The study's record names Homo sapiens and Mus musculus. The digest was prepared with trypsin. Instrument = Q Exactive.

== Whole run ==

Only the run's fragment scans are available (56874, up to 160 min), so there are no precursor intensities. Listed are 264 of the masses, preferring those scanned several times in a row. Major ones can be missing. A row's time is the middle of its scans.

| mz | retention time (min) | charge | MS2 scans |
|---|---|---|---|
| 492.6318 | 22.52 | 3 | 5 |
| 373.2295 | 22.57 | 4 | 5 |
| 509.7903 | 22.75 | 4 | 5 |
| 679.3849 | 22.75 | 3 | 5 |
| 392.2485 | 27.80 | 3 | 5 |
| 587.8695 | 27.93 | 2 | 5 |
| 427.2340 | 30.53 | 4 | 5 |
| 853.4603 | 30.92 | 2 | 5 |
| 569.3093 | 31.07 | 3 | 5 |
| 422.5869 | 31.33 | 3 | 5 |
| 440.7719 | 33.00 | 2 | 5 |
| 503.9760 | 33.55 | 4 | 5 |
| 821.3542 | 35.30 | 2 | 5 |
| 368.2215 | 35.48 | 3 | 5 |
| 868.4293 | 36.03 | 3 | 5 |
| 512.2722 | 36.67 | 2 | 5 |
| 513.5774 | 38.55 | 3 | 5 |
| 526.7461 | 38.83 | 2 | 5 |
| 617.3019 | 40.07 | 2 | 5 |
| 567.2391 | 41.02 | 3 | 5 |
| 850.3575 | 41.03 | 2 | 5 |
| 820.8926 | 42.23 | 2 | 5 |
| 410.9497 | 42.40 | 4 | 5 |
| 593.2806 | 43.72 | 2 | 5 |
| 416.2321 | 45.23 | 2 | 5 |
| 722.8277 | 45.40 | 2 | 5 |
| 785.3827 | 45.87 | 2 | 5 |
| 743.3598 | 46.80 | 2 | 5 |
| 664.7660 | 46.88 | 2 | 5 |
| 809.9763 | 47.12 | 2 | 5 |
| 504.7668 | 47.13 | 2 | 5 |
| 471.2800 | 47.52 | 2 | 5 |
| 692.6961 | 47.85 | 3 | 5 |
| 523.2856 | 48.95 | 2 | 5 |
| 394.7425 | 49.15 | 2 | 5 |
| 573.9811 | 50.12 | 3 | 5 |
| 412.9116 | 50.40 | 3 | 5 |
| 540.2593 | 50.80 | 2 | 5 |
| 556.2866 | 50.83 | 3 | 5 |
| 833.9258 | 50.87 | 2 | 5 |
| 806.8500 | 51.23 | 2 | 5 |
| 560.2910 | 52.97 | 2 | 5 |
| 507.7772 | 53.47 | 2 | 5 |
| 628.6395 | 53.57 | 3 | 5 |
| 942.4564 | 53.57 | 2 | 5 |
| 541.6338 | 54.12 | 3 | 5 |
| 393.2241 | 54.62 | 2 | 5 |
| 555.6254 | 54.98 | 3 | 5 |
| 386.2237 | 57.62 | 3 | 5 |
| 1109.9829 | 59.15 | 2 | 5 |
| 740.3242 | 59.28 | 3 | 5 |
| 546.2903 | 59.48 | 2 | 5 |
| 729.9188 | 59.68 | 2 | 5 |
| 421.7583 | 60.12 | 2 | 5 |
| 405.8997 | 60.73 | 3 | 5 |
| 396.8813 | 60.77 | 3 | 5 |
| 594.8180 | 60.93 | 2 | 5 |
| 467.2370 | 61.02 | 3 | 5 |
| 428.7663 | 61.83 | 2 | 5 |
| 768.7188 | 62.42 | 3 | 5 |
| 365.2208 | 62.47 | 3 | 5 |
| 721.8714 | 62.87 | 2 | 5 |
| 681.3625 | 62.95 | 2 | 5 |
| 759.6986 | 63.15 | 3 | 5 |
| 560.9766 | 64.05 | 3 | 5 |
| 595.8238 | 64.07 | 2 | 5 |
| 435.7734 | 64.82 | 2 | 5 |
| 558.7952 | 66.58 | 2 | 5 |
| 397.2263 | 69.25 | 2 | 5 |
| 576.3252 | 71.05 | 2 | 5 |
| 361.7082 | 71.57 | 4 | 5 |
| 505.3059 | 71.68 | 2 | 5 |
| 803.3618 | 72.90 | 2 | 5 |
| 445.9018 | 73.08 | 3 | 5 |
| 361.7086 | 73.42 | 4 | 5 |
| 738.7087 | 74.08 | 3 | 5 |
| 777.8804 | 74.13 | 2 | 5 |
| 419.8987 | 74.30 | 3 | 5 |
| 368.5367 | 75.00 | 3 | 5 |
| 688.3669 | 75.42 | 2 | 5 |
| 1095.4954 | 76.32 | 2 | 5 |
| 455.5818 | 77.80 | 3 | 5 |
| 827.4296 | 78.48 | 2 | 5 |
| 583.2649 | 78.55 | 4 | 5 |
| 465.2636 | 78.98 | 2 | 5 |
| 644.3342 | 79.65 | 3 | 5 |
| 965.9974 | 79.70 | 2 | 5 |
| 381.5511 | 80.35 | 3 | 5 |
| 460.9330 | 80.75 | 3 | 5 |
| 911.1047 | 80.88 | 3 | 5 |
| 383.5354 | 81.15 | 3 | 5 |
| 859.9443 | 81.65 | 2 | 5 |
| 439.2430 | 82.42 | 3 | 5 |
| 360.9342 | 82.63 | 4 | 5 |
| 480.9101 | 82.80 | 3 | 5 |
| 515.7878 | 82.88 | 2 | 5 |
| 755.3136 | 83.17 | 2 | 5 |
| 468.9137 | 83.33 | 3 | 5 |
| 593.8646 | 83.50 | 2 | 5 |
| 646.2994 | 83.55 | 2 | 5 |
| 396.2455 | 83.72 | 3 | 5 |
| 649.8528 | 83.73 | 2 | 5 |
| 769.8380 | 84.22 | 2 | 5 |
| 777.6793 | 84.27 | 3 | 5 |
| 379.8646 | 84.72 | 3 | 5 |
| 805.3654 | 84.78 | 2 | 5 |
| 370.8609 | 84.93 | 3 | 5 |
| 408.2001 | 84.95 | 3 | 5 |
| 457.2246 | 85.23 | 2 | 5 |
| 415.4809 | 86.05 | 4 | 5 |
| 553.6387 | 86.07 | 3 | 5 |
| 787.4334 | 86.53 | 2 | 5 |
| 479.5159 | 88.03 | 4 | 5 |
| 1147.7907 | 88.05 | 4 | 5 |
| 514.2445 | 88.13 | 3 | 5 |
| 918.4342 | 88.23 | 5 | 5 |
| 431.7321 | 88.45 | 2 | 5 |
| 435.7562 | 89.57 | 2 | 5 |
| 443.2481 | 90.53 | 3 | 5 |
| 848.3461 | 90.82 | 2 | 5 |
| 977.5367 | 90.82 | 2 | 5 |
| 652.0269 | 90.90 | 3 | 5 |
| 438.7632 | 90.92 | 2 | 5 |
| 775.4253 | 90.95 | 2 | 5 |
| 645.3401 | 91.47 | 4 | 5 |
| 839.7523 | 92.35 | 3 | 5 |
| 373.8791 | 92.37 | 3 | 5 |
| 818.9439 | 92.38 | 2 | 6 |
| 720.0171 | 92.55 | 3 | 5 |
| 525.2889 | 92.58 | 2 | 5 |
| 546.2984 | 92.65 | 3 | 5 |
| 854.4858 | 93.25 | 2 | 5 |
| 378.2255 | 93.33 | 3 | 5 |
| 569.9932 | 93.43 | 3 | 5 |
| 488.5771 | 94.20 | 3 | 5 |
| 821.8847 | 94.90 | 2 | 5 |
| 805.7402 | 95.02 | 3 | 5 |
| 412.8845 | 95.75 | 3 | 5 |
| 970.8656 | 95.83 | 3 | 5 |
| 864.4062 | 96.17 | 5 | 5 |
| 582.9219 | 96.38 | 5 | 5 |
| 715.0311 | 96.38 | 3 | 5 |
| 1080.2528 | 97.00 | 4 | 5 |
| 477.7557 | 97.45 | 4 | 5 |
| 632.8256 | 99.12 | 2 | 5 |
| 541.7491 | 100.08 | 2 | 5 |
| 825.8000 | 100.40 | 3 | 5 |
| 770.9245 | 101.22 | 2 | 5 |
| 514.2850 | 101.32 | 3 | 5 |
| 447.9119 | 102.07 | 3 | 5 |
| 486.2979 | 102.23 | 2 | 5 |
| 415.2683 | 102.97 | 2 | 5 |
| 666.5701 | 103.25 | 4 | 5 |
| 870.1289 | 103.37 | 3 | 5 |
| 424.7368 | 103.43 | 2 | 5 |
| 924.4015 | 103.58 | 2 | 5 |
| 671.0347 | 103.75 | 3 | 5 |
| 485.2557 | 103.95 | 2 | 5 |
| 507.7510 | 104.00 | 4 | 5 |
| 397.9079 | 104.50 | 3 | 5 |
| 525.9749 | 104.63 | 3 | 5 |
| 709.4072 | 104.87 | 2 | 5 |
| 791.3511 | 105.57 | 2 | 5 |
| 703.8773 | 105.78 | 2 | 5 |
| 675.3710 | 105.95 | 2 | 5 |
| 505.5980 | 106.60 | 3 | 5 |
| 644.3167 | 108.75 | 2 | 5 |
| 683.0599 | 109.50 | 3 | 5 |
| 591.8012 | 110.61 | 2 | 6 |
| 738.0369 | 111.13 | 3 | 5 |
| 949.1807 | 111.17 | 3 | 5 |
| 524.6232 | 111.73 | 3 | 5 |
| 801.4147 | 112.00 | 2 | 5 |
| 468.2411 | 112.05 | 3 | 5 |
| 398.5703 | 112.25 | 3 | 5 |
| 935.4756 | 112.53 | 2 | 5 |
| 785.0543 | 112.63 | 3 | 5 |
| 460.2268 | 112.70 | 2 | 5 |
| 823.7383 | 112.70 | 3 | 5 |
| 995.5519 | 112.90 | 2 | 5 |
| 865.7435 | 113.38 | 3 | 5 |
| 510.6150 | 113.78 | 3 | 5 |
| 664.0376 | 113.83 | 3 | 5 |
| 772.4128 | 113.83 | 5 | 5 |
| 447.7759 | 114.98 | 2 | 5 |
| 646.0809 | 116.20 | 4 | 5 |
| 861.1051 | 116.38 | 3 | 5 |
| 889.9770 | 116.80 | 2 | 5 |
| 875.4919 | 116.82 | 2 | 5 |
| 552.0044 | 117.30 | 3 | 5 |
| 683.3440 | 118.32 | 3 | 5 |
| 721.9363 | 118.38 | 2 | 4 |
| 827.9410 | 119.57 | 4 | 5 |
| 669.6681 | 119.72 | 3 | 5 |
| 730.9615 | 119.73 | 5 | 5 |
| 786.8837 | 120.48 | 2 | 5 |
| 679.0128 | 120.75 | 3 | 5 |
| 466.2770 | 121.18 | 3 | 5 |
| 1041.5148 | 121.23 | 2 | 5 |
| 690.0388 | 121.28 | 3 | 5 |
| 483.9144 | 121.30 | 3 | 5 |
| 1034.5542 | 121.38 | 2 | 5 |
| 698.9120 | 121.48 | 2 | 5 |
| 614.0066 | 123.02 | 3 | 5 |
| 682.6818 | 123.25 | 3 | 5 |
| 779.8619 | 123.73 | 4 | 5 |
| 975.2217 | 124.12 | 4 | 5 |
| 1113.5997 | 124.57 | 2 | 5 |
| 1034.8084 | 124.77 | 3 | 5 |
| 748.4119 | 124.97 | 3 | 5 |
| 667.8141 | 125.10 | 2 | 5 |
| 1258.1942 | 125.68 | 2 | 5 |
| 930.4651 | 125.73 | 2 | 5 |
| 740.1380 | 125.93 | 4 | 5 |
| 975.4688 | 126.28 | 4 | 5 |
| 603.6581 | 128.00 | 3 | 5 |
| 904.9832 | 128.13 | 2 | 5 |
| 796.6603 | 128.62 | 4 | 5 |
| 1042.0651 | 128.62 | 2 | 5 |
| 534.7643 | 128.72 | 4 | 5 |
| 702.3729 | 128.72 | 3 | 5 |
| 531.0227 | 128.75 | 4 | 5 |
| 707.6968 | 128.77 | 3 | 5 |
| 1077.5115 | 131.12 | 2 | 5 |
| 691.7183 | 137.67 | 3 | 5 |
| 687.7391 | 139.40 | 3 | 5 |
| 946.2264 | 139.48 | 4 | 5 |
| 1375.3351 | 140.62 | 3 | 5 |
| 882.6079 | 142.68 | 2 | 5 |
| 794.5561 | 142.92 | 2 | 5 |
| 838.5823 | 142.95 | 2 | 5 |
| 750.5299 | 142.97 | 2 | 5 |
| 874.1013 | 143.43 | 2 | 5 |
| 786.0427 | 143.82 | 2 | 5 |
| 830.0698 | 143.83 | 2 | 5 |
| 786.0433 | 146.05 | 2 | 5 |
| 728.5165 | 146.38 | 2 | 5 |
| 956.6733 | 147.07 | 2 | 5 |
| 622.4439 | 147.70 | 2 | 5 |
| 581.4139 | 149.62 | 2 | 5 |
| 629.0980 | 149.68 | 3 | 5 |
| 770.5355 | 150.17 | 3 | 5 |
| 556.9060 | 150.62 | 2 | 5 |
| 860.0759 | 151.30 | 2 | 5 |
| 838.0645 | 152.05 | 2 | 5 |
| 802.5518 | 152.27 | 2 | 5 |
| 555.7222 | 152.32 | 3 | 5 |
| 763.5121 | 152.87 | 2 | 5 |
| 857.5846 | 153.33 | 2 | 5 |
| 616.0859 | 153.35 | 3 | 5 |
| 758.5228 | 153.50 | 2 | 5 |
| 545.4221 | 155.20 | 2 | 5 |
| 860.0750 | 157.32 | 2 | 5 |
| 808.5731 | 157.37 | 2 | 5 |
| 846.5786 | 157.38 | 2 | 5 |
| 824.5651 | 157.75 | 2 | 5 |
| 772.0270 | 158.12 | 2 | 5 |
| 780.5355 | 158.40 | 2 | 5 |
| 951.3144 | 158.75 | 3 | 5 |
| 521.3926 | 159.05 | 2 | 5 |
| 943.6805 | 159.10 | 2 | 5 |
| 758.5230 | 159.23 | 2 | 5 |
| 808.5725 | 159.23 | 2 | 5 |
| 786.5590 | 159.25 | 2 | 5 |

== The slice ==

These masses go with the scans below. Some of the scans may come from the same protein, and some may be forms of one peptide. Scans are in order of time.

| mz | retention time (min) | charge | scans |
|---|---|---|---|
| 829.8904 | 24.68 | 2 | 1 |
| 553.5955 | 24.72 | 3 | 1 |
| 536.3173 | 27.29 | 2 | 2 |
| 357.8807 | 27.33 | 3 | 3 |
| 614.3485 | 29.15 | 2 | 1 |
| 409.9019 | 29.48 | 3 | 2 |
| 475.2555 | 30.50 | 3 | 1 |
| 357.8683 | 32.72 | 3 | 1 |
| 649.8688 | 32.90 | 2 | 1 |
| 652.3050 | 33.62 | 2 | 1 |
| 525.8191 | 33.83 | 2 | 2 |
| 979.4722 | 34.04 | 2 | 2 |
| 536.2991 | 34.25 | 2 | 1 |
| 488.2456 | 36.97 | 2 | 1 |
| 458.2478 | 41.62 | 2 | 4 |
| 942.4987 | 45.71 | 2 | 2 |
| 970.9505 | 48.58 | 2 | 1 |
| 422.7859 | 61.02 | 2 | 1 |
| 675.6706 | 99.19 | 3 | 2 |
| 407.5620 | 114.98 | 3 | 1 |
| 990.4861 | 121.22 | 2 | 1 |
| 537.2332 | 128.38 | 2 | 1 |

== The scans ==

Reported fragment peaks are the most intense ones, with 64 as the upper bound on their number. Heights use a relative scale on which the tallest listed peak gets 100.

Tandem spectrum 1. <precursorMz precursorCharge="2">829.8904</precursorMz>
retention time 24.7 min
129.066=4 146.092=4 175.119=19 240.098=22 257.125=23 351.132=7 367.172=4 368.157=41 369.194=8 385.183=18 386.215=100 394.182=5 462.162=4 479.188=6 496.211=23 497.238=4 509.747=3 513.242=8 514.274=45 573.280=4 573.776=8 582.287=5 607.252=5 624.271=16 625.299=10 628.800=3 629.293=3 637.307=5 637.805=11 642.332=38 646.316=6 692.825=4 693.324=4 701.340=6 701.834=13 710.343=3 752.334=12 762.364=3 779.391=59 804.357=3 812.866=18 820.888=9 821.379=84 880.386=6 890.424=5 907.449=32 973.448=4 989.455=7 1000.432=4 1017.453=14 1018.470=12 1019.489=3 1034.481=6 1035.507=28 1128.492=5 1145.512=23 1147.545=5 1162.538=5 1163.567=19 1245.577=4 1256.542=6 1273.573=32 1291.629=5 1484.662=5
Peak annotations:
- 175.119: y1
- 386.215: y3
- 514.274: y4
- 642.332: y5
- 779.391: y6
- 907.449: y7
- 1035.507: y8
- 1163.567: y9
- 582.287: y9^2+
- 1291.629: y10
- 646.316: y10^2+
- 710.343: y11^2+
- 240.098: b2
- 368.157: b3
- 496.211: b4
- 624.271: b5
- 752.334: b6
- 880.386: b7
- 1017.453: b8
- 1145.512: b9
- 1273.573: b10
- 1484.662: b12
- 625.299: y5-NH3
- 762.364: y6-NH3
- 890.424: y7-NH3
- 509.747: y8-NH3^2+
- 573.776: y9-NH3^2+
- 637.805: y10-NH3^2+
- 701.834: y11-NH3^2+
- 351.132: b3-NH3
- 479.188: b4-NH3
- 607.252: b5-NH3
- 1000.432: b8-NH3
- 1128.492: b9-NH3
- 1256.542: b10-NH3
- 989.455: a8
- 1245.577: a10
- 820.888: precursor-H2O^2+
- 821.379: precursor-NH3^2+
- 257.125: internal-QQ
- 385.183: internal-QQQ
- 394.182: internal-QQH
- 513.242: internal-QQQQ
Candidate: [Gln->pyro-Glu]-QQQQQQQHQQPNR, probability 99%
From: GRB10-interacting GYF protein 2 (GIGYF2, Q6Y7W6)

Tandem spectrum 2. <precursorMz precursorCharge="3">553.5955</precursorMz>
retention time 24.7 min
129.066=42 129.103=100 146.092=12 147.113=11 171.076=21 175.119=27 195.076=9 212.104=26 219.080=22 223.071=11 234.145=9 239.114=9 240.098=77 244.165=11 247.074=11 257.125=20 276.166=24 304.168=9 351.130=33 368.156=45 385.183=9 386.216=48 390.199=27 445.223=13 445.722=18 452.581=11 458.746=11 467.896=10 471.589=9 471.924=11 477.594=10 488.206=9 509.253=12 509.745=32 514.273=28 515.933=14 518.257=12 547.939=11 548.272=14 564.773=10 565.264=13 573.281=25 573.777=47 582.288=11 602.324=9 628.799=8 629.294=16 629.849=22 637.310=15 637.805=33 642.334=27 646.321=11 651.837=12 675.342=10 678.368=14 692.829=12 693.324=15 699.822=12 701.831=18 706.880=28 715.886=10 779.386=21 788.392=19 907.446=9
The same neutral mass as scan 1, at another charge and at about the same time. Shared peaks include scan 1's y1, y3, y4, y5, y6, y7, y9^2+ and y10^2+.
Peak annotations:
- 175.119: y1
- 386.216: y3
- 514.273: y4
- 642.334: y5
- 779.386: y6
- 390.199: y6^2+
- 907.446: y7
- 518.257: y8^2+
- 582.288: y9^2+
- 646.321: y10^2+
- 240.098: b2
- 368.156: b3
- 509.745: y8-NH3^2+
- 573.777: y9-NH3^2+
- 637.805: y10-NH3^2+
- 701.831: y11-NH3^2+
- 223.071: b2-NH3
- 351.130: b3-NH3
- 212.104: a2
- 257.125: internal-QQ
- 385.183: internal-QQQ
Candidate: [Gln->pyro-Glu]-QQQQQQQHQQPNR, probability 99%
From: GRB10-interacting GYF protein 2 (GIGYF2, Q6Y7W6)

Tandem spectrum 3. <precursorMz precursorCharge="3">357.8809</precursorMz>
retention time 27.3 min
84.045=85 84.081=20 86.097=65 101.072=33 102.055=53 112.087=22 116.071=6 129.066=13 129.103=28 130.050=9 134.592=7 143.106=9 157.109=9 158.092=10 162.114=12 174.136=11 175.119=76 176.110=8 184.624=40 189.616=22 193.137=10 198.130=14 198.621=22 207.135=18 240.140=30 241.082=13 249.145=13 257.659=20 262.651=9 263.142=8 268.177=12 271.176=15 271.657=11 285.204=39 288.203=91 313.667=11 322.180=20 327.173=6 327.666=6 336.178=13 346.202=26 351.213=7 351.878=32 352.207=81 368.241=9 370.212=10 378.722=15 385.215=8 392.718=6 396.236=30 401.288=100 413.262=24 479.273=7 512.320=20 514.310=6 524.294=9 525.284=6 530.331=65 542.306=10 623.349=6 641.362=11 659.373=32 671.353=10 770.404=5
Peak annotations:
- 175.119: y1
- 288.203: y2
- 401.288: y3
- 530.331: y4
- 659.373: y5
- 285.204: b2
- 143.106: b2^2+
- 413.262: b3
- 207.135: b3^2+
- 542.306: b4
- 271.657: b4^2+
- 671.353: b5
- 336.178: b5^2+
- 392.718: b6^2+
- 157.109: y1-H2O
- 158.092: y1-NH3
- 271.176: y2-NH3
- 512.320: y4-H2O
- 641.362: y5-H2O
- 770.404: y6-NH3
- 385.215: y6-H2O^2+
- 268.177: b2-NH3
- 134.592: b2-NH3^2+
- 396.236: b3-NH3
- 198.130: b3-H2O^2+
- 198.621: b3-NH3^2+
- 524.294: b4-H2O
- 525.284: b4-NH3
- 262.651: b4-H2O^2+
- 263.142: b4-NH3^2+
- 327.173: b5-H2O^2+
- 327.666: b5-NH3^2+
- 514.310: a4
- 351.878: precursor-H2O^3+
- 352.207: precursor-NH3^3+
- 84.045: E-H2O immonium
- 84.081: K-NH3 immonium
- 86.097: L/I immonium
- 101.072: Q immonium
- 102.055: E immonium
- 112.087: R-NH3 immonium
Candidate: RKQEELLR, probability 99%
From: GRB10-interacting GYF protein 2 (GIGYF2, Q6Y7W6)

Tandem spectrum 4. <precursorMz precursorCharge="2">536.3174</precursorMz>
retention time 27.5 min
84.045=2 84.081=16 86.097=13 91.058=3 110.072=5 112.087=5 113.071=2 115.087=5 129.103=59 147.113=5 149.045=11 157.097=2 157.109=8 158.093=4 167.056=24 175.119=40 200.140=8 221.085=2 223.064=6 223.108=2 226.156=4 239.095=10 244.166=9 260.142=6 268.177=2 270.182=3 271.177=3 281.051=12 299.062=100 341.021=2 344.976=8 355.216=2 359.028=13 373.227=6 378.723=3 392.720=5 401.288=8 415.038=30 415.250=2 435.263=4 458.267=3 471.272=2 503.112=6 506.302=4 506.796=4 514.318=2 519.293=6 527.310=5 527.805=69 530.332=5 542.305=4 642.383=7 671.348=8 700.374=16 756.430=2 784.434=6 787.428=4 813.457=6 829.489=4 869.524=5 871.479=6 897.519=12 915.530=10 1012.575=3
The same neutral mass as scan 3, at another charge and at about the same time. Recurring here: that scan's b4, b5, b6^2+, y1, y3 and y4.
Peak annotations:
- 175.119: y1
- 401.288: y3
- 530.332: y4
- 787.428: y6
- 915.530: y7
- 458.267: y7^2+
- 542.305: b4
- 671.348: b5
- 784.434: b6
- 392.720: b6^2+
- 897.519: b7
- 157.109: y1-H2O
- 158.093: y1-NH3
- 271.177: y2-NH3
- 268.177: b2-NH3
- 869.524: a7
- 527.310: precursor-H2O^2+
- 527.805: precursor-NH3^2+
- 84.045: E-H2O immonium
- 84.081: K-NH3 immonium
- 86.097: L/I immonium
- 112.087: R-NH3 immonium
Candidate: RKQEELLR, probability 99%
From: GRB10-interacting GYF protein 2 (GIGYF2, Q6Y7W6)

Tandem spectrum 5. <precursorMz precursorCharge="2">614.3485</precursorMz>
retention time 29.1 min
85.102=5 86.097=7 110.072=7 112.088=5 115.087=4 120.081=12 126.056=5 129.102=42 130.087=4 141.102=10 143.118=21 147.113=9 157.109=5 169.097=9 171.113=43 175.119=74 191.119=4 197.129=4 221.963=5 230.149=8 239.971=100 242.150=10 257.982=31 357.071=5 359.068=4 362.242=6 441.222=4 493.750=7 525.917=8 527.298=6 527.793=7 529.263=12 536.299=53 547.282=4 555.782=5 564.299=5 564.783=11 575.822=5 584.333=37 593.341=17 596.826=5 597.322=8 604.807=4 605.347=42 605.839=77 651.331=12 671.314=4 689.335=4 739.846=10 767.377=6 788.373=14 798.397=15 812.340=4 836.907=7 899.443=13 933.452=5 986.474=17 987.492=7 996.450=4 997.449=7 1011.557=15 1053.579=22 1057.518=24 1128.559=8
Peak annotations:
- 175.119: y1
- 536.299: y8^2+
- 671.314: b5
- 1053.579: b8
- 527.298: b8^2+
- 157.109: y1-H2O
- 605.347: precursor-H2O^2+
- 605.839: precursor-NH3^2+
- 86.097: L/I immonium
- 112.088: R-NH3 immonium
Candidate: RQQEEILRR, probability 75%
From: GRB10-interacting GYF protein 2 (GIGYF2, Q6Y7W6), if the peptide is right

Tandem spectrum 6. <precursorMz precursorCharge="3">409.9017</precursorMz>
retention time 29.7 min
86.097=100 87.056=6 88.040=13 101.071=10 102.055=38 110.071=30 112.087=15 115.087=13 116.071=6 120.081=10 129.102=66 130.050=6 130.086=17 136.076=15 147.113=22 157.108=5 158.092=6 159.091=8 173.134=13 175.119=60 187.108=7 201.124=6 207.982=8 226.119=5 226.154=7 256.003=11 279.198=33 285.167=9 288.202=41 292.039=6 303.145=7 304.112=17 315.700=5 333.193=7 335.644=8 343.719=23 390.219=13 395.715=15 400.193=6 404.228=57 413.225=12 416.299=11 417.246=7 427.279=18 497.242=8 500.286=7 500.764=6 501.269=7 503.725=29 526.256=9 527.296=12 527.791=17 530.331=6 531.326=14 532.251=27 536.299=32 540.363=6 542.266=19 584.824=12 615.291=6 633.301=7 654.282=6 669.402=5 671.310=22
Peak annotations:
- 175.119: y1
- 279.198: y4^2+
- 343.719: y5^2+
- 536.299: y8^2+
- 285.167: b2
- 413.225: b3
- 542.266: b4
- 671.310: b5
- 527.296: b8^2+
- 157.108: y1-H2O
- 158.092: y1-NH3
- 427.279: y3-NH3
- 540.363: y4-NH3
- 669.402: y5-NH3
- 527.791: y8-NH3^2+
- 654.282: b5-NH3
- 404.228: precursor-NH3^3+
- 86.097: L/I immonium
- 101.071: Q immonium
- 102.055: E immonium
- 112.087: R-NH3 immonium
Candidate: RQQEEILRR, probability 99%
From: GRB10-interacting GYF protein 2 (GIGYF2, Q6Y7W6)

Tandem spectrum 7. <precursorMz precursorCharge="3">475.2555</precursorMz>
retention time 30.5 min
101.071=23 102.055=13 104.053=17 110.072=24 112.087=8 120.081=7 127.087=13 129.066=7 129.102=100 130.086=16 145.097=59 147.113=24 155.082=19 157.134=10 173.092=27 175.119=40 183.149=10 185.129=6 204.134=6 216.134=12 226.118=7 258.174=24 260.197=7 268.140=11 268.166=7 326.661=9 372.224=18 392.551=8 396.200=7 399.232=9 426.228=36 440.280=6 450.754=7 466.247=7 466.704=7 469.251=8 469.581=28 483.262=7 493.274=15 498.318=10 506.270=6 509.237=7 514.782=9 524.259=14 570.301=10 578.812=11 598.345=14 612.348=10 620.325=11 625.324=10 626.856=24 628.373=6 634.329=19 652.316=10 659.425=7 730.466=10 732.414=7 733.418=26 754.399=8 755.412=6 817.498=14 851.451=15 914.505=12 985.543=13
Peak annotations:
- 175.119: y1
- 258.174: y4^2+
- 450.754: y7^2+
- 514.782: y8^2+
- 578.812: y9^2+
- 268.140: b2
- 396.200: b3
- 524.259: b4
- 652.316: b5
- 326.661: b5^2+
- 625.324: b10^2+
- 498.318: y4-NH3
- 755.412: y6-NH3
- 506.270: y8-NH3^2+
- 570.301: y9-NH3^2+
- 469.251: precursor-H2O^3+
- 469.581: precursor-NH3^3+
- 101.071: Q immonium
- 102.055: E immonium
- 112.087: R-NH3 immonium
Candidate: [Gln->pyro-Glu]-QRQQQQEALRR, probability 99%
From: GRB10-interacting GYF protein 2 (GIGYF2, Q6Y7W6)
Probably mixed in: TAGPIASAQKQPAGK/3 at m/z 475.60, with y1 147.113, b2 173.092, y2 204.134, y4 372.224, y6 628.373, y9 914.505, y10 985.543

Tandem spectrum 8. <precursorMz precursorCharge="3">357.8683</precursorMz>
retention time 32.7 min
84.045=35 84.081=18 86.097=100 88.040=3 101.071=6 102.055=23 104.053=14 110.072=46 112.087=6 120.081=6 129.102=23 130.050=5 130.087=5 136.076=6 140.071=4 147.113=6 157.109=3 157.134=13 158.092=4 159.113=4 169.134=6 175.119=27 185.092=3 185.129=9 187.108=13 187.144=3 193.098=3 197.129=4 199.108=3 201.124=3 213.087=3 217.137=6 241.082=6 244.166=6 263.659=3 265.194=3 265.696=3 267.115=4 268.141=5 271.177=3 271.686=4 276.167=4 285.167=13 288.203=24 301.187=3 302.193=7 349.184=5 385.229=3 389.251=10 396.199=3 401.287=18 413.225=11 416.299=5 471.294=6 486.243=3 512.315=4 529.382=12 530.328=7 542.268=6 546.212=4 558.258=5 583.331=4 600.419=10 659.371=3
Against scan 6, this peptide measures about 156.10 Da lighter. Recurring here: scan 6's b2, b3, b4 and y1.
Peak annotations:
- 175.119: y1
- 288.203: y2
- 401.287: y3
- 530.328: y4
- 659.371: y5
- 285.167: b2
- 413.225: b3
- 542.268: b4
- 157.109: y1-H2O
- 158.092: y1-NH3
- 271.177: y2-NH3
- 512.315: y4-H2O
- 268.141: b2-NH3
- 396.199: b3-NH3
- 385.229: a3
- 84.045: E-H2O immonium
- 86.097: L/I immonium
- 101.071: Q immonium
- 102.055: E immonium
- 112.087: R-NH3 immonium
Candidate: RQQEEILR, probability 99%
From: GRB10-interacting GYF protein 2 (GIGYF2, Q6Y7W6)

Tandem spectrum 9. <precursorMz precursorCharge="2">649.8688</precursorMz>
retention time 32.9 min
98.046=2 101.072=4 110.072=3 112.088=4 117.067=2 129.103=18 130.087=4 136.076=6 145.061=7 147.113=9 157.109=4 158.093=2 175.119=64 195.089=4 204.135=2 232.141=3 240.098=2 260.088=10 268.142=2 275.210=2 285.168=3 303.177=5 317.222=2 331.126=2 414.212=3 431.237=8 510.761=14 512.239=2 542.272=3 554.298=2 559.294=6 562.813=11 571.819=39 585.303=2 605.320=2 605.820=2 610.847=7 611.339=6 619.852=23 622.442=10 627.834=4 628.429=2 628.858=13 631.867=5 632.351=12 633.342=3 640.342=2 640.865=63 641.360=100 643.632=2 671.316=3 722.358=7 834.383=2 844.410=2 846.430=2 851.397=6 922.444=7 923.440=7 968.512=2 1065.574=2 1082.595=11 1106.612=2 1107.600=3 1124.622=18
Peak annotations:
- 175.119: y1
- 628.429: y5
- 285.168: b2
- 414.212: b3
- 542.272: b4
- 671.316: b5
- 968.512: b8
- 1124.622: b9
- 562.813: b9^2+
- 157.109: y1-H2O
- 158.093: y1-NH3
- 268.142: b2-NH3
- 1106.612: b9-H2O
- 1107.600: b9-NH3
- 554.298: b9-NH3^2+
- 101.072: a1
- 640.865: precursor-H2O^2+
- 641.360: precursor-NH3^2+
- 112.088: R-NH3 immonium
Candidate: QREQEIALRR, probability 99%
From: GRB10-interacting GYF protein 2 (GIGYF2, Q6Y7W6)

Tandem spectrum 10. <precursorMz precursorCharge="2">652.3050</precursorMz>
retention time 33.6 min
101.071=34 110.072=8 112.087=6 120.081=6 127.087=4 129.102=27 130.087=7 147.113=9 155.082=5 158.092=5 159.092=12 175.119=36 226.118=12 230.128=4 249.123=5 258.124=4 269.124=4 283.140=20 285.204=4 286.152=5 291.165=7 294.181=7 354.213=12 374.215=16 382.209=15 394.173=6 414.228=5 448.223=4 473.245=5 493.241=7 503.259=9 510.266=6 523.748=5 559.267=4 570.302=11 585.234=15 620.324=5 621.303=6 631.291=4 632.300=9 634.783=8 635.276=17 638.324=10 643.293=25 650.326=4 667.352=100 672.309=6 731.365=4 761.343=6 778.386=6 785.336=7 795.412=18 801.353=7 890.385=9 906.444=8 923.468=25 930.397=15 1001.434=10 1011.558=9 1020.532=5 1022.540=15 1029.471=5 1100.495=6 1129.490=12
Peak annotations:
- 175.119: y1
- 374.215: y3
- 503.259: y4
- 632.300: y5
- 761.343: y6
- 890.385: y7
- 523.748: y8^2+
- 559.267: y9^2+
- 258.124: b2
- 414.228: b3
- 672.309: b5
- 801.353: b6
- 930.397: b7
- 1001.434: b8
- 1129.490: b9
- 158.092: y1-NH3
- 286.152: y2-NH3
- 1100.495: y9-NH3
- 230.128: a2
- 101.071: Q immonium
- 112.087: R-NH3 immonium
- 159.092: W immonium
Candidate: WAREEEEAQR, probability 99%
From: GRB10-interacting GYF protein 2 (GIGYF2, Q6Y7W6)
Probably mixed in: GPQVQQPPPSNR/2 at m/z 652.84, with b2 155.082, b3 283.140, b4 382.209, y4 473.245, b5 510.266, y5 570.302, b6 638.324, y6 667.352, y7 795.412, y8 923.468, y9 1022.540

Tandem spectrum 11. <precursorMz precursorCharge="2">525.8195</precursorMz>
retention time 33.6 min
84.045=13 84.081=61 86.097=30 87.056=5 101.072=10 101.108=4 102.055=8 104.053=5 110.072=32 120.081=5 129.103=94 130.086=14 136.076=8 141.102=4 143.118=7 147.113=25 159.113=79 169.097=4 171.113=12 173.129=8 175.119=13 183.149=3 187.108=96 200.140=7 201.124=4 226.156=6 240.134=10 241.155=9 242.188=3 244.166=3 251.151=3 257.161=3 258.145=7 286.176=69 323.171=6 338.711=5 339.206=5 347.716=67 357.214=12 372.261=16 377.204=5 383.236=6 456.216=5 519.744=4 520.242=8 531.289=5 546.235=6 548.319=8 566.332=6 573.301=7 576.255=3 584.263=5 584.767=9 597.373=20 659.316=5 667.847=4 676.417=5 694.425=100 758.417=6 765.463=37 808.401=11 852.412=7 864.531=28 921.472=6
Peak annotations:
- 147.113: y1
- 372.261: y3
- 597.373: y6
- 694.425: y7
- 347.716: y7^2+
- 765.463: y8
- 383.236: y8^2+
- 864.531: y9
- 187.108: b2
- 286.176: b3
- 357.214: b4
- 129.103: y1-H2O
- 130.086: y1-NH3
- 169.097: b2-H2O
- 339.206: b4-H2O
- 758.417: b9-H2O
- 159.113: a2
- 143.118: internal-VA-CO
- 171.113: internal-VA
- 226.156: internal-PK
- 323.171: internal-APPG
- 548.319: internal-PPGAPK
- 84.081: K-NH3 immonium
- 101.108: K immonium
Candidate: SVVAPPGAPKK, probability 99%
From: Eukaryotic peptide chain release factor GTP-binding subunit ERF3A (GSPT1, P15170)

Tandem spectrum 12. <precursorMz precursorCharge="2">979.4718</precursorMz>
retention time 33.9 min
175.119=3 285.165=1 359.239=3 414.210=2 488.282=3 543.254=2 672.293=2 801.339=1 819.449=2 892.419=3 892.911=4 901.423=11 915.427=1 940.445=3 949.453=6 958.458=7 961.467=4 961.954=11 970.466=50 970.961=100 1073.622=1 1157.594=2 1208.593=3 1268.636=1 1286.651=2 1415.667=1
Peak annotations:
- 175.119: y1
- 359.239: y3
- 488.282: y4
- 1157.594: y9
- 1286.651: y10
- 1415.667: y11
- 915.427: y14^2+
- 285.165: b2
- 414.210: b3
- 543.254: b4
- 672.293: b5
- 801.339: b6
- 892.419: b14^2+
- 1268.636: y10-H2O
- 970.466: precursor-H2O^2+
- 970.961: precursor-NH3^2+
Candidate: QREEEERQQQEEALR, probability 99%
From: GRB10-interacting GYF protein 2 (GIGYF2, Q6Y7W6)

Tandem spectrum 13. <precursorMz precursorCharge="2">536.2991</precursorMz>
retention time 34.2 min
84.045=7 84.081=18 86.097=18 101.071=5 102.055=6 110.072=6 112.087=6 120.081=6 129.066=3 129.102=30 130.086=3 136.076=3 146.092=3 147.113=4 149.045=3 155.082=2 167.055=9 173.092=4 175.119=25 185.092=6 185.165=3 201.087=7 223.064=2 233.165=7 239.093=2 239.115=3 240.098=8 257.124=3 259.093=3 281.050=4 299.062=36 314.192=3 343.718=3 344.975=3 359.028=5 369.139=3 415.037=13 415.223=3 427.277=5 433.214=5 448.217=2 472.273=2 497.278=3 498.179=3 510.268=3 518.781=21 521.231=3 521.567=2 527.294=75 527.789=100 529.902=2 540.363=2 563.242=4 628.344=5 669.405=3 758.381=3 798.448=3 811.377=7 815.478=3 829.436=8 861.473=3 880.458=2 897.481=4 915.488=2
Against scan 6, this peptide measures about 156.10 Da lighter. Recurring here: scan 6's y1 and y5^2+. Shifted by that mass: scan 6's b3 to 257.124 (b2 here).
Peak annotations:
- 175.119: y1
- 343.718: y5^2+
- 815.478: y6
- 472.273: y7^2+
- 257.124: b2
- 897.481: b7
- 314.192: y2-NH3
- 427.277: y3-NH3
- 540.363: y4-NH3
- 669.405: y5-NH3
- 798.448: y6-NH3
- 239.115: b2-H2O
- 240.098: b2-NH3
- 369.139: b3-NH3
- 498.179: b4-NH3
- 880.458: b7-NH3
- 101.071: a1
- 527.294: precursor-H2O^2+
- 527.789: precursor-NH3^2+
- 259.093: internal-EE
- 84.045: E-H2O immonium
- 86.097: L/I immonium
- 102.055: E immonium
- 112.087: R-NH3 immonium
Candidate: QQEEILRR, probability 99%
From: GRB10-interacting GYF protein 2 (GIGYF2, Q6Y7W6)

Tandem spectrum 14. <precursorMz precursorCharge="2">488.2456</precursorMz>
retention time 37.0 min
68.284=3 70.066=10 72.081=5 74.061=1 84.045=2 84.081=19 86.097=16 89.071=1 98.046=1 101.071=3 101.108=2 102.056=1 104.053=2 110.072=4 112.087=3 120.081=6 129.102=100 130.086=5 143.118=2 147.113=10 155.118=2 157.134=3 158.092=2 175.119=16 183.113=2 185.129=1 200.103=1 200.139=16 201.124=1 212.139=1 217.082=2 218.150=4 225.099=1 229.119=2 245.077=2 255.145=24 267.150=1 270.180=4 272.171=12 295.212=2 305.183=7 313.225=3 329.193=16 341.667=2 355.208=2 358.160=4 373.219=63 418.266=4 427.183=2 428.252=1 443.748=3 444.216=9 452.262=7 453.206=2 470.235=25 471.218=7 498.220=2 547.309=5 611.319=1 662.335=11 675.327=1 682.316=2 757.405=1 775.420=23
Peak annotations: none
Candidate: not identified

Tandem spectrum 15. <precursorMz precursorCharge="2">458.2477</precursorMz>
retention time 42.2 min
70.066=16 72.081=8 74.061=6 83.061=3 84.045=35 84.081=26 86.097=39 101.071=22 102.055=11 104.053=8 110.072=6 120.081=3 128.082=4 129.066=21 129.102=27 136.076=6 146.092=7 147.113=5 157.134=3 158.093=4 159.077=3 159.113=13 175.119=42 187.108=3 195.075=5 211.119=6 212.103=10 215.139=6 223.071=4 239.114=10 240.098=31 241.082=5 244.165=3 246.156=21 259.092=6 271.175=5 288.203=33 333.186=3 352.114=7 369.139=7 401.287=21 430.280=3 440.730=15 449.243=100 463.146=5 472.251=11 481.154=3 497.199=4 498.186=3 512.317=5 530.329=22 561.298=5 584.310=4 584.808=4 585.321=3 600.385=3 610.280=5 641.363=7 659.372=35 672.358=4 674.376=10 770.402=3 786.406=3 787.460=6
Relative to scan 8, the neutral mass is about 156.10 Da lighter. Recurring here: that scan's y1, y2, y3, y4 and y5.
Peak annotations:
- 175.119: y1
- 288.203: y2
- 401.287: y3
- 530.329: y4
- 659.372: y5
- 158.093: y1-NH3
- 271.175: y2-NH3
- 512.317: y4-H2O
- 641.363: y5-H2O
- 770.402: y6-NH3
- 239.114: b2-H2O
- 240.098: b2-NH3
- 369.139: b3-NH3
- 497.199: b4-H2O
- 498.186: b4-NH3
- 610.280: b5-H2O
- 101.071: a1
- 449.243: precursor-H2O^2+
- 241.082: internal-EE-H2O
- 259.092: internal-EE
- 84.045: E-H2O immonium
- 86.097: L/I immonium
- 102.055: E immonium
Candidate: QQEEILR, probability 99%
From: GRB10-interacting GYF protein 2 (GIGYF2, Q6Y7W6) (or a close relative)

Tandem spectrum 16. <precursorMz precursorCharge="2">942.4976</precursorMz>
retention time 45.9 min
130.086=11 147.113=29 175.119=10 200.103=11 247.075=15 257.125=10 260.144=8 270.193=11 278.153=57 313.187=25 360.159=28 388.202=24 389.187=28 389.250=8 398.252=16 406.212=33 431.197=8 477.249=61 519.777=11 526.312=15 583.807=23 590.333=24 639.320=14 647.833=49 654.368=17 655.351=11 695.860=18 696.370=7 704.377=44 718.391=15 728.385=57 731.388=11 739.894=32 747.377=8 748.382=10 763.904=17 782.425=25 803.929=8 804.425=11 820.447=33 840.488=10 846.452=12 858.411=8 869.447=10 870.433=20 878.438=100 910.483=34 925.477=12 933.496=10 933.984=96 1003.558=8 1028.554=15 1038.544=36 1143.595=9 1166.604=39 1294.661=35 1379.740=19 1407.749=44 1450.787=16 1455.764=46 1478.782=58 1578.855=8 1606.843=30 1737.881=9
Peak annotations:
- 147.113: y1
- 278.153: y2
- 406.212: y3
- 477.249: y4
- 590.333: y5
- 718.391: y6
- 846.452: y7
- 270.193: b2
- 398.252: b3
- 526.312: b4
- 654.368: b5
- 782.425: b6
- 910.483: b7
- 1038.544: b8
- 519.777: b8^2+
- 1166.604: b9
- 583.807: b9^2+
- 1294.661: b10
- 647.833: b10^2+
- 1407.749: b11
- 704.377: b11^2+
- 1478.782: b12
- 739.894: b12^2+
- 1606.843: b13
- 803.929: b13^2+
- 1737.881: b14
- 869.447: b14^2+
- 130.086: y1-NH3
- 260.144: y2-H2O
- 388.202: y3-H2O
- 389.187: y3-NH3
- 639.320: b10-NH3^2+
- 695.860: b11-NH3^2+
- 731.388: b12-NH3^2+
- 1450.787: a12
- 1578.855: a13
- 933.496: precursor-H2O^2+
- 933.984: precursor-NH3^2+
- 200.103: internal-AQ
- 257.125: internal-QQ
- 313.187: internal-QLA
- 804.425: b13^2+ isotope
Candidate: RLQQQQQQQQLAQMK, probability 99%
From: GRB10-interacting GYF protein 2 (GIGYF2, Q6Y7W6)

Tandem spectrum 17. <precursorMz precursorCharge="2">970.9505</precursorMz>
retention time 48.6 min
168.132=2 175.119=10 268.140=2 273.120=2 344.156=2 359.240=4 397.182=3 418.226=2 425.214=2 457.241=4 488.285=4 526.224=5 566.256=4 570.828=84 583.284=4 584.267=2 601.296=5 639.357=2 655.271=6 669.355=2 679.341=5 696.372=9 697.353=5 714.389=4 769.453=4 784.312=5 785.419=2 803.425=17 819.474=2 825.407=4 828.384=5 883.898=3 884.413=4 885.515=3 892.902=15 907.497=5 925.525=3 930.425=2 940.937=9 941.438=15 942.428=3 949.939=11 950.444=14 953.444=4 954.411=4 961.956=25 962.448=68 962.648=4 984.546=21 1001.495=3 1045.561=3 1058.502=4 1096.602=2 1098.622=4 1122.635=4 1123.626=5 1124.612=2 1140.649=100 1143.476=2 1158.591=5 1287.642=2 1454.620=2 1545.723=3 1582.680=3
Against scan 12, the neutral mass is about 17.04 Da lighter. The peaks in common include that scan's y1, y3 and y4. Moved by the same mass, divided by the ion's charge: that scan's b4 to 526.224, b6 to 784.312, b14^2+ to 883.898.
Peak annotations:
- 175.119: y1
- 359.240: y3
- 488.285: y4
- 1001.495: y8
- 268.140: b2
- 397.182: b3
- 526.224: b4
- 655.271: b5
- 784.312: b6
- 1582.680: b12
- 883.898: b14^2+
- 828.384: y13-H2O^2+
- 961.956: precursor-H2O^2+
- 962.448: precursor-NH3^2+
Candidate: [Gln->pyro-Glu]-QREEEERQQQEEALR, probability 90%
From: GRB10-interacting GYF protein 2 (GIGYF2, Q6Y7W6)

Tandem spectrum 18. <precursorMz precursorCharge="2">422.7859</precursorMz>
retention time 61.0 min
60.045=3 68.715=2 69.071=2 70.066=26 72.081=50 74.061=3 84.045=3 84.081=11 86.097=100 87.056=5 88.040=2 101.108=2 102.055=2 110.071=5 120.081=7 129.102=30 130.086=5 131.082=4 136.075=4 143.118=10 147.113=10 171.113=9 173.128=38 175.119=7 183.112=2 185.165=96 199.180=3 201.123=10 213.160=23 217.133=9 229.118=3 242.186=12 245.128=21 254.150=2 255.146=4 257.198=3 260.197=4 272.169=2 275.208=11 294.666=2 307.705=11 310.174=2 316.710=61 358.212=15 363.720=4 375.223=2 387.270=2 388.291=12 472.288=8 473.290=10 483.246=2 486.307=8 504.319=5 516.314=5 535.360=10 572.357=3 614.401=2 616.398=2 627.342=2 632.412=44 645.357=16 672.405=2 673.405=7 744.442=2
Peak annotations:
- 147.113: y1
- 275.208: y2
- 388.291: y3
- 535.360: y4
- 632.412: y5
- 316.710: y5^2+
- 213.160: b2
- 129.102: y1-H2O
- 130.086: y1-NH3
- 257.198: y2-H2O
- 185.165: a2
- 217.133: internal-PF-CO
- 242.186: internal-LK
- 245.128: internal-PF
- 358.212: internal-PFL
- 486.307: internal-PFLK
- 70.066: P immonium
- 72.081: V immonium
- 84.081: K-NH3 immonium
- 86.097: L/I immonium
- 101.108: K immonium
- 120.081: F immonium
Candidate: LVPFLKK, probability 98%
From: Eukaryotic peptide chain release factor GTP-binding subunit ERF3A (GSPT1, P15170) (or a close relative)

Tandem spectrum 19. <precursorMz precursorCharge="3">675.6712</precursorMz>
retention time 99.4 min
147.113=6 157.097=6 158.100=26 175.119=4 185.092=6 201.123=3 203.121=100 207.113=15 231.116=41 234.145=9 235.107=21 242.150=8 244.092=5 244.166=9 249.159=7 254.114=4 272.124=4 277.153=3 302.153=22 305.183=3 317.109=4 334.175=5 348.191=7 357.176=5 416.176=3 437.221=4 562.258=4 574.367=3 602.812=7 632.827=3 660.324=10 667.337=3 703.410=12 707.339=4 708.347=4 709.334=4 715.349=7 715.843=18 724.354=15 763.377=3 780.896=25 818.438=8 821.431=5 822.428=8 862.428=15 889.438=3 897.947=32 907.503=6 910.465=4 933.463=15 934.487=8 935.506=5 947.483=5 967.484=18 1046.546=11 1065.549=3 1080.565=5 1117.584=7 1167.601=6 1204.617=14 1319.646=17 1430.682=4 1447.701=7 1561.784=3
Peak annotations:
- 147.113: y1
- 234.145: y2
- 305.183: y3
- 574.367: y5
- 703.410: y6
- 818.438: y7
- 933.463: y8
- 1046.546: y9
- 1117.584: y10
- 1204.617: y11
- 602.812: y11^2+
- 1319.646: y12
- 660.324: y12^2+
- 1447.701: y13
- 724.354: y13^2+
- 780.896: y14^2+
- 862.428: y15^2+
- 897.947: y16^2+
- 947.483: y17^2+
- 231.116: b2
- 302.153: b3
- 201.123: y4-NH3^2+
- 1430.682: y13-NH3
- 715.349: y13-H2O^2+
- 715.843: y13-NH3^2+
- 889.438: y16-NH3^2+
- 203.121: a2
- 207.113: internal-AY-CO
- 235.107: internal-AY
- 242.150: internal-LQ
- 244.092: internal-QD
- 249.159: internal-YL-CO
- 277.153: internal-YL
- 334.175: internal-VAY
- 348.191: internal-AYL
- 357.176: internal-LQD
Candidate: MVAYLQDSALDDERLASK, probability 99%
From: GRB10-interacting GYF protein 2 (GIGYF2, Q6Y7W6)

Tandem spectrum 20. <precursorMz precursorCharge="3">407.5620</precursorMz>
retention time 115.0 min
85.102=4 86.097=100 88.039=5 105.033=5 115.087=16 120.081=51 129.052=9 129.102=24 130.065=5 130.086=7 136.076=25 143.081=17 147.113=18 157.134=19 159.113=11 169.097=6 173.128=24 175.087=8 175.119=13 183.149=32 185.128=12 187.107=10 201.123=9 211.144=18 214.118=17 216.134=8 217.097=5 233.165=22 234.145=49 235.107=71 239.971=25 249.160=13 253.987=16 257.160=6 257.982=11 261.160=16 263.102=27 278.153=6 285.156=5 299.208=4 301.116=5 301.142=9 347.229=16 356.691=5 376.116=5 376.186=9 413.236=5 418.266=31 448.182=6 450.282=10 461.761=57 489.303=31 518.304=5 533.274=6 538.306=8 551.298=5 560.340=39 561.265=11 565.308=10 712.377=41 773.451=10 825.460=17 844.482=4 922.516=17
Peak annotations:
- 147.113: y1
- 234.145: y2
- 347.229: y3
- 418.266: y4
- 489.303: y5
- 560.340: y6
- 773.451: y9
- 844.482: y10
- 263.102: b2
- 376.186: b3
- 561.265: b6
- 129.102: y1-H2O
- 130.086: y1-NH3
- 216.134: y2-H2O
- 201.123: y4-NH3^2+
- 88.039: a1
- 235.107: a2
- 533.274: a6
- 115.087: internal-AA-CO
- 143.081: internal-AA
- 157.134: internal-LA-CO
- 185.128: internal-LA
- 214.118: internal-GGV
- 233.165: internal-FL-CO
- 261.160: internal-FL
- 285.156: internal-AGGV
- 86.097: L/I immonium
- 120.081: F immonium
Candidate: DFLAGGVAAAISK picked at isotope +1, probability 90%
From: ADP/ATP translocase 2 (SLC25A5, P05141)
Probably mixed in: VSLPLFDFKR/3 at m/z 407.90, with y1 175.119, b2 187.107, y3 450.282, y4 565.308, y5 712.377, y6 825.460, y7 922.516

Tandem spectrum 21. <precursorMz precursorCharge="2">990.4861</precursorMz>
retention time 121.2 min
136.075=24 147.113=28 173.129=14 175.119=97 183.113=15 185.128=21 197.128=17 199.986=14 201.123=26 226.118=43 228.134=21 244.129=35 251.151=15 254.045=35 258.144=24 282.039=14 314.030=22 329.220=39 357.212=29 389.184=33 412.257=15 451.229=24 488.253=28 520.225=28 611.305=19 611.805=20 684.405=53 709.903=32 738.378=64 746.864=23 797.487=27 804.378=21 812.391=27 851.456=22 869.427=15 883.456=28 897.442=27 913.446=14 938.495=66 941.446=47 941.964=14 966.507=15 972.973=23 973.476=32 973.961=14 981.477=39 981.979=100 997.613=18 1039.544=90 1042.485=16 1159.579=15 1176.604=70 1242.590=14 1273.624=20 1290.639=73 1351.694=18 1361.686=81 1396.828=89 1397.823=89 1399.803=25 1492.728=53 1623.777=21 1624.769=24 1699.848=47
Peak annotations:
- 175.119: y1
- 451.229: y3
- 738.378: y6
- 851.456: y7
- 938.495: y8
- 1039.544: y9
- 1176.604: y10
- 1290.639: y11
- 1361.686: y12
- 1492.728: y13
- 746.864: y13^2+
- 1623.777: y14
- 812.391: y14^2+
- 897.442: y16^2+
- 244.129: b3
- 357.212: b4
- 488.253: b5
- 804.378: b8
- 941.446: b9
- 1042.485: b10
- 1242.590: b12
- 1159.579: y10-NH3
- 1273.624: y11-NH3
- 226.118: b3-H2O
- 329.220: a4
- 981.477: precursor-H2O^2+
- 981.979: precursor-NH3^2+
- 173.129: internal-SI-CO
- 183.113: internal-SI-H2O
- 201.123: internal-SI
- 258.144: internal-SGL
- 389.184: internal-SGLM
- 1624.769: y14 isotope
Candidate: VSGLMMANHTSISSLFER, probability 99%
From: Tubulin gamma-1 chain (TUBG1, P23258)

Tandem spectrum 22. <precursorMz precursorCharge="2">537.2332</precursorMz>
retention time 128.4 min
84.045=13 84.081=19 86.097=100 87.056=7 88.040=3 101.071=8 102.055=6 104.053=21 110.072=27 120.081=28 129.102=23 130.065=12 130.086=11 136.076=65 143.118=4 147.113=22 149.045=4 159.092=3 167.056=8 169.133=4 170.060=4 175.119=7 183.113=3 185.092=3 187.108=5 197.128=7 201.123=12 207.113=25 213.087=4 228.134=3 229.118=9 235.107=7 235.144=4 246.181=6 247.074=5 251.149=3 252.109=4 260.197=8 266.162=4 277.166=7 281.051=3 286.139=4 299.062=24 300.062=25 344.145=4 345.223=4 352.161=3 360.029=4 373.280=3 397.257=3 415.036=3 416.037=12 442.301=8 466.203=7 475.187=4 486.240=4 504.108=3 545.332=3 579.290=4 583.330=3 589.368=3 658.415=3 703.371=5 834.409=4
Peak annotations: none
Candidate: unassigned

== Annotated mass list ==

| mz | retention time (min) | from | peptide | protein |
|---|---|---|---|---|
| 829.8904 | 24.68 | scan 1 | [Gln->pyro-Glu]-QQQQQQQHQQPNR | GIGYF2 |
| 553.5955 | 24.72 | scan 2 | [Gln->pyro-Glu]-QQQQQQQHQQPNR | GIGYF2 |
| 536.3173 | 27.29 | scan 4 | RKQEELLR | GIGYF2 |
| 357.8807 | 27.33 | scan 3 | RKQEELLR | GIGYF2 |
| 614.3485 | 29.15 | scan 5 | RQQEEILRR (uncertain) | GIGYF2, if the peptide is right |
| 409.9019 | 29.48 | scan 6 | RQQEEILRR | GIGYF2 |
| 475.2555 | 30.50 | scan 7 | [Gln->pyro-Glu]-QRQQQQEALRR | GIGYF2 |
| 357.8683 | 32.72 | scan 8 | RQQEEILR | GIGYF2 |
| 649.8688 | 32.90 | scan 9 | QREQEIALRR | GIGYF2 |
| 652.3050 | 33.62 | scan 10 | WAREEEEAQR | GIGYF2 |
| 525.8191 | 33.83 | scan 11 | SVVAPPGAPKK | GSPT1 |
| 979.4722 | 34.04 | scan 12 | QREEEERQQQEEALR | GIGYF2 |
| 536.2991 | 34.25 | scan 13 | QQEEILRR | GIGYF2 |
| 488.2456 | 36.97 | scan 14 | unlabelled | - |
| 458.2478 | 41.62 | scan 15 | QQEEILR | GIGYF2 (or a close relative) |
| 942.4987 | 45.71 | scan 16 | RLQQQQQQQQLAQMK | GIGYF2 |
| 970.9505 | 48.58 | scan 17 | [Gln->pyro-Glu]-QREEEERQQQEEALR | GIGYF2 |
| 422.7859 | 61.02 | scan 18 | LVPFLKK | GSPT1 (or a close relative) |
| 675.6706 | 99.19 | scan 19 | MVAYLQDSALDDERLASK | GIGYF2 |
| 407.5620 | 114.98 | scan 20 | DFLAGGVAAAISK picked at isotope +1 | SLC25A5 |
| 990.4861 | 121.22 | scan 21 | VSGLMMANHTSISSLFER | TUBG1 |
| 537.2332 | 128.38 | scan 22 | unlabelled | - |

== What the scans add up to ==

- Scans 1, 2, 3, 4, 6, 7, 8, 9, 10, 12, 13, 15, 16, 17 and 19: 12 peptides of GRB10-interacting GYF protein 2 (GIGYF2, Q6Y7W6). These scans cover residues 498-515, 763-771, 797-821, 834-841, 850-859, 898-922 and 1016-1028 of its 1299 residues. 1 of the peptides could also come from a close relative. Scan 5 may belong here too.
- Scans 11 and 18: 2 peptides of Eukaryotic peptide chain release factor GTP-binding subunit ERF3A (GSPT1, P15170). These scans cover residues 62-72 and 241-247 of its 499 residues. 1 of the peptides could also come from a close relative.